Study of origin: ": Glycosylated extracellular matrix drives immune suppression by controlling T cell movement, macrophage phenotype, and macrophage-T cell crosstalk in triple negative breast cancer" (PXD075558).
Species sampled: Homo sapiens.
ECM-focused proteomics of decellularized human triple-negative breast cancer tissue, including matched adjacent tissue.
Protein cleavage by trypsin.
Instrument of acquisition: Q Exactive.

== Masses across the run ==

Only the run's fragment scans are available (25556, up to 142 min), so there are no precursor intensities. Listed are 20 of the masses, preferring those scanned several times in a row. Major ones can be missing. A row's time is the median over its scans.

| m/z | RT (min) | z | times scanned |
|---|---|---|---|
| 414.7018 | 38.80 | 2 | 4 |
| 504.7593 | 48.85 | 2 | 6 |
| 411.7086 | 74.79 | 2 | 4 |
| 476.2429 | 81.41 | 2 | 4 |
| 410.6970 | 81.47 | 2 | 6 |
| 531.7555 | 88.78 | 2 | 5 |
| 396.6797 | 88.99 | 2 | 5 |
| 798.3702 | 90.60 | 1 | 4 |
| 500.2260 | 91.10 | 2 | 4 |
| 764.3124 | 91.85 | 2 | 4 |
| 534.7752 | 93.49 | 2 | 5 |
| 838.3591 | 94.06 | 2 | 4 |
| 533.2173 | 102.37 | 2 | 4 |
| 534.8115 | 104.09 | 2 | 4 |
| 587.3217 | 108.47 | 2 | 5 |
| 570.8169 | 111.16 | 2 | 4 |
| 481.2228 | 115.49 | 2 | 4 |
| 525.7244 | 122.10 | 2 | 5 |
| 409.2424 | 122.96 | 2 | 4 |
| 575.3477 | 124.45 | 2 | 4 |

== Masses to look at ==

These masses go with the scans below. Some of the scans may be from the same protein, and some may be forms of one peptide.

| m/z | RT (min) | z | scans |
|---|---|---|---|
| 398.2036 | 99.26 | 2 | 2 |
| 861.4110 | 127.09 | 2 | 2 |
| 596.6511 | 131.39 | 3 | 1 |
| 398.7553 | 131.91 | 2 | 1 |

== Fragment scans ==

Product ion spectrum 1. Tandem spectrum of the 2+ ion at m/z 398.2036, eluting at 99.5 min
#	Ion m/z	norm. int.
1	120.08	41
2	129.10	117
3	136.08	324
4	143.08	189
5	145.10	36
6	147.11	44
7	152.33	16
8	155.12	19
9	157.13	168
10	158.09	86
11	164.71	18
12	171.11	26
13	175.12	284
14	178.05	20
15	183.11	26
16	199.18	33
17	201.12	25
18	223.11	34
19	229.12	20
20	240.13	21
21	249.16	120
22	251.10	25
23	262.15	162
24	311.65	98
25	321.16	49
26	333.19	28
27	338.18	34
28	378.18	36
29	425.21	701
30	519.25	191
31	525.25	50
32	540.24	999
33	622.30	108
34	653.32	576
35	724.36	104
Potential peptides:
#1 AAIDSYR (very strong)
Ion assignments: 540.24 (y_4), 425.21 (y_3), 653.32 (y_5), 136.08 (immonium Y), 175.12 (y_1), 143.08 (b_2), 724.36 (y_6), 158.09 (y_1-NH3), 321.16 (y_2-NH3), 338.18 (y_2), 223.11 (internal SY-CO), 201.12 (internal ID-CO), 251.10 (internal SY), 229.12 (internal ID)

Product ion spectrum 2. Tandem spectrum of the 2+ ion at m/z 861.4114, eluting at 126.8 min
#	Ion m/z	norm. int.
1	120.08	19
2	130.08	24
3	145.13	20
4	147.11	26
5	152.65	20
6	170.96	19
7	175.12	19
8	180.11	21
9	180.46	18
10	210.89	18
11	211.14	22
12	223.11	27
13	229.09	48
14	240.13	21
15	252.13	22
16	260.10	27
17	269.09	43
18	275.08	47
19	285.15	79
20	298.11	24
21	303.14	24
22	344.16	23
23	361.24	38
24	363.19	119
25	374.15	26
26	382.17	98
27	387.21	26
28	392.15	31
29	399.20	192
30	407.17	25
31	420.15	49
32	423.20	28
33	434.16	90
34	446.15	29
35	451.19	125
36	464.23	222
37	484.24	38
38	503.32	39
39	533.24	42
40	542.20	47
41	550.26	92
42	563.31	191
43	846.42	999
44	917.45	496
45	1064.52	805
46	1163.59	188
Potential peptides:
#1 LGNNC[+57.0215]VFAPADVTSEK (very strong)
Ion assignments: 846.42 (y_8), 1064.52 (y_10), 917.45 (y_9), 464.23 (y_4), 399.20 (b_4), 563.31 (y_5), 1163.59 (y_11), 363.19 (y_3), 382.17 (b_4-NH3), 285.15 (b_3), 229.09 (internal NN), 275.08 (internal NC[+57.0215]), 542.20 (b_5-NH3), 484.24 (internal PADVT), 446.15 (internal GNNC[+57.0215]), 260.10 (internal C[+57.0215]V), 147.11 (y_1), 374.15 (internal NC[+57.0215]V), 130.08 (y_1-NH3), 240.13 (internal APA), 120.08 (immonium F)

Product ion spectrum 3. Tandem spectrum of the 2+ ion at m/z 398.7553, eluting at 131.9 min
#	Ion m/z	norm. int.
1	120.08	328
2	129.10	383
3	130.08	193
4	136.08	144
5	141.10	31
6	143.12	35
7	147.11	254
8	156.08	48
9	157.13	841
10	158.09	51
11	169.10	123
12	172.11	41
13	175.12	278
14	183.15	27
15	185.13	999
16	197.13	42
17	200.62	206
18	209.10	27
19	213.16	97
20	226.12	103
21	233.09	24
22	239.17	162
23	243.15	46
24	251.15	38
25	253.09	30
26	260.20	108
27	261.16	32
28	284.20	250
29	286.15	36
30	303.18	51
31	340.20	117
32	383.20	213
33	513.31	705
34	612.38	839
Potential peptides:
#1 KNPVPLK with an M+1 precursor (weak)
Ion assignments: 129.10 (y_1-H2O), 147.11 (y_1), 130.08 (y_1-NH3), 340.20 (b_3), 260.20 (y_2), 226.12 (b_2-NH3), 243.15 (b_2)

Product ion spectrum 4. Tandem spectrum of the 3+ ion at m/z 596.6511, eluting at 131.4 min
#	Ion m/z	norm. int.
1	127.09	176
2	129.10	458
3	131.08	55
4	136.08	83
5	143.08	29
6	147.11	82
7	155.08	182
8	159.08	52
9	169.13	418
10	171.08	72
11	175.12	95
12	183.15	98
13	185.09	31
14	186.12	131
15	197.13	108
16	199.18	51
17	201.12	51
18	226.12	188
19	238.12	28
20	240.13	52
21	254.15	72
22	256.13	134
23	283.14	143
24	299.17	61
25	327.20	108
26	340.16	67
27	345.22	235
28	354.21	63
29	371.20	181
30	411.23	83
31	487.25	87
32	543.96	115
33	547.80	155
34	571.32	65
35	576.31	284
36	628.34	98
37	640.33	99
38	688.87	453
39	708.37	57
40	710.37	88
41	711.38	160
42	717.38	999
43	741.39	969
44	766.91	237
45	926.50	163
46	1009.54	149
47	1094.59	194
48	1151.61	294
Potential peptides:
#1 TGPVGPQGPAGKP[+15.9949]GPEGLR (strong)
Ion assignments: 717.38 (y_15^2), 741.39 (y_7), 688.87 (y_14^2), 169.13 (internal PV-CO), 1151.61 (y_12), 576.31 (y_12^2), 766.91 (y_16^2), 345.22 (y_3), 1094.59 (y_11), 226.12 (internal PQ), 155.08 (internal GP), 371.20 (y_7^2), 127.09 (internal GP-CO), 926.50 (y_9), 547.80 (y_11^2), 283.14 (internal GPQ), 256.13 (b_3), 186.12 (internal GK), 543.96 (y_17^3), 197.13 (internal PV), 628.34 (y_6), 175.12 (y_1), 171.08 (internal P[+15.9949]G), 254.15 (internal GPV), 340.16 (internal GPQG), 571.32 (y_5), 354.21 (internal PAGK), 299.17 (internal GKP[+15.9949]), 708.37 (y_15-H2O^2), 131.08 (a_2), 159.08 (b_2), 143.08 (internal P[+15.9949]G-CO), 238.12 (b_3-H2O)

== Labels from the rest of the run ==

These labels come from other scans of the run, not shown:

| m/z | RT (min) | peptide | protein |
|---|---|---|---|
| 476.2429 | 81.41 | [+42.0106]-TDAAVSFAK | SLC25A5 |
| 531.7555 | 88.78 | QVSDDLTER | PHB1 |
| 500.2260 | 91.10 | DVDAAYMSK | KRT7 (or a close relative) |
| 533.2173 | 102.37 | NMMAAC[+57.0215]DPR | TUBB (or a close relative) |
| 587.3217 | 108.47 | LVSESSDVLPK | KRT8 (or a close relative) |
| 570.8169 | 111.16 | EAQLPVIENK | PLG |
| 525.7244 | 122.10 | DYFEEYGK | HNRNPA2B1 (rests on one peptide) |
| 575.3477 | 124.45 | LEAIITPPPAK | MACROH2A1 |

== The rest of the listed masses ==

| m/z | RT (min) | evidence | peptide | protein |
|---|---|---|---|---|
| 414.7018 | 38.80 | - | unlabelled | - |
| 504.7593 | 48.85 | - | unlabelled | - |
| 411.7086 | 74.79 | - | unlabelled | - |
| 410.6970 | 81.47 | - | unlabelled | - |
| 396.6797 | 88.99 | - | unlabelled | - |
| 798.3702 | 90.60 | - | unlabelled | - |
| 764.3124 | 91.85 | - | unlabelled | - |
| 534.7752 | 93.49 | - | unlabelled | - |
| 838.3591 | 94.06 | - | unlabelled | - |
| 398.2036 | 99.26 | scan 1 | AAIDSYR | TNC |
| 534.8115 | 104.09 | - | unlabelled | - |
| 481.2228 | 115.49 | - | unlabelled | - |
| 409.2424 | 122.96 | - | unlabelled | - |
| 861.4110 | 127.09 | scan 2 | LGNNC[+57.0215]VFAPADVTSEK | HSD17B10 |
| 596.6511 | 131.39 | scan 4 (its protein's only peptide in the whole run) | TGPVGPQGPAGKP[+15.9949]GPEGLR | COL11A1 (rests on one peptide) |
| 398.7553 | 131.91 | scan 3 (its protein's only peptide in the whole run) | KNPVPLK with an M+1 precursor (only a guess) | PRDM2, if the peptide is right (rests on one peptide) |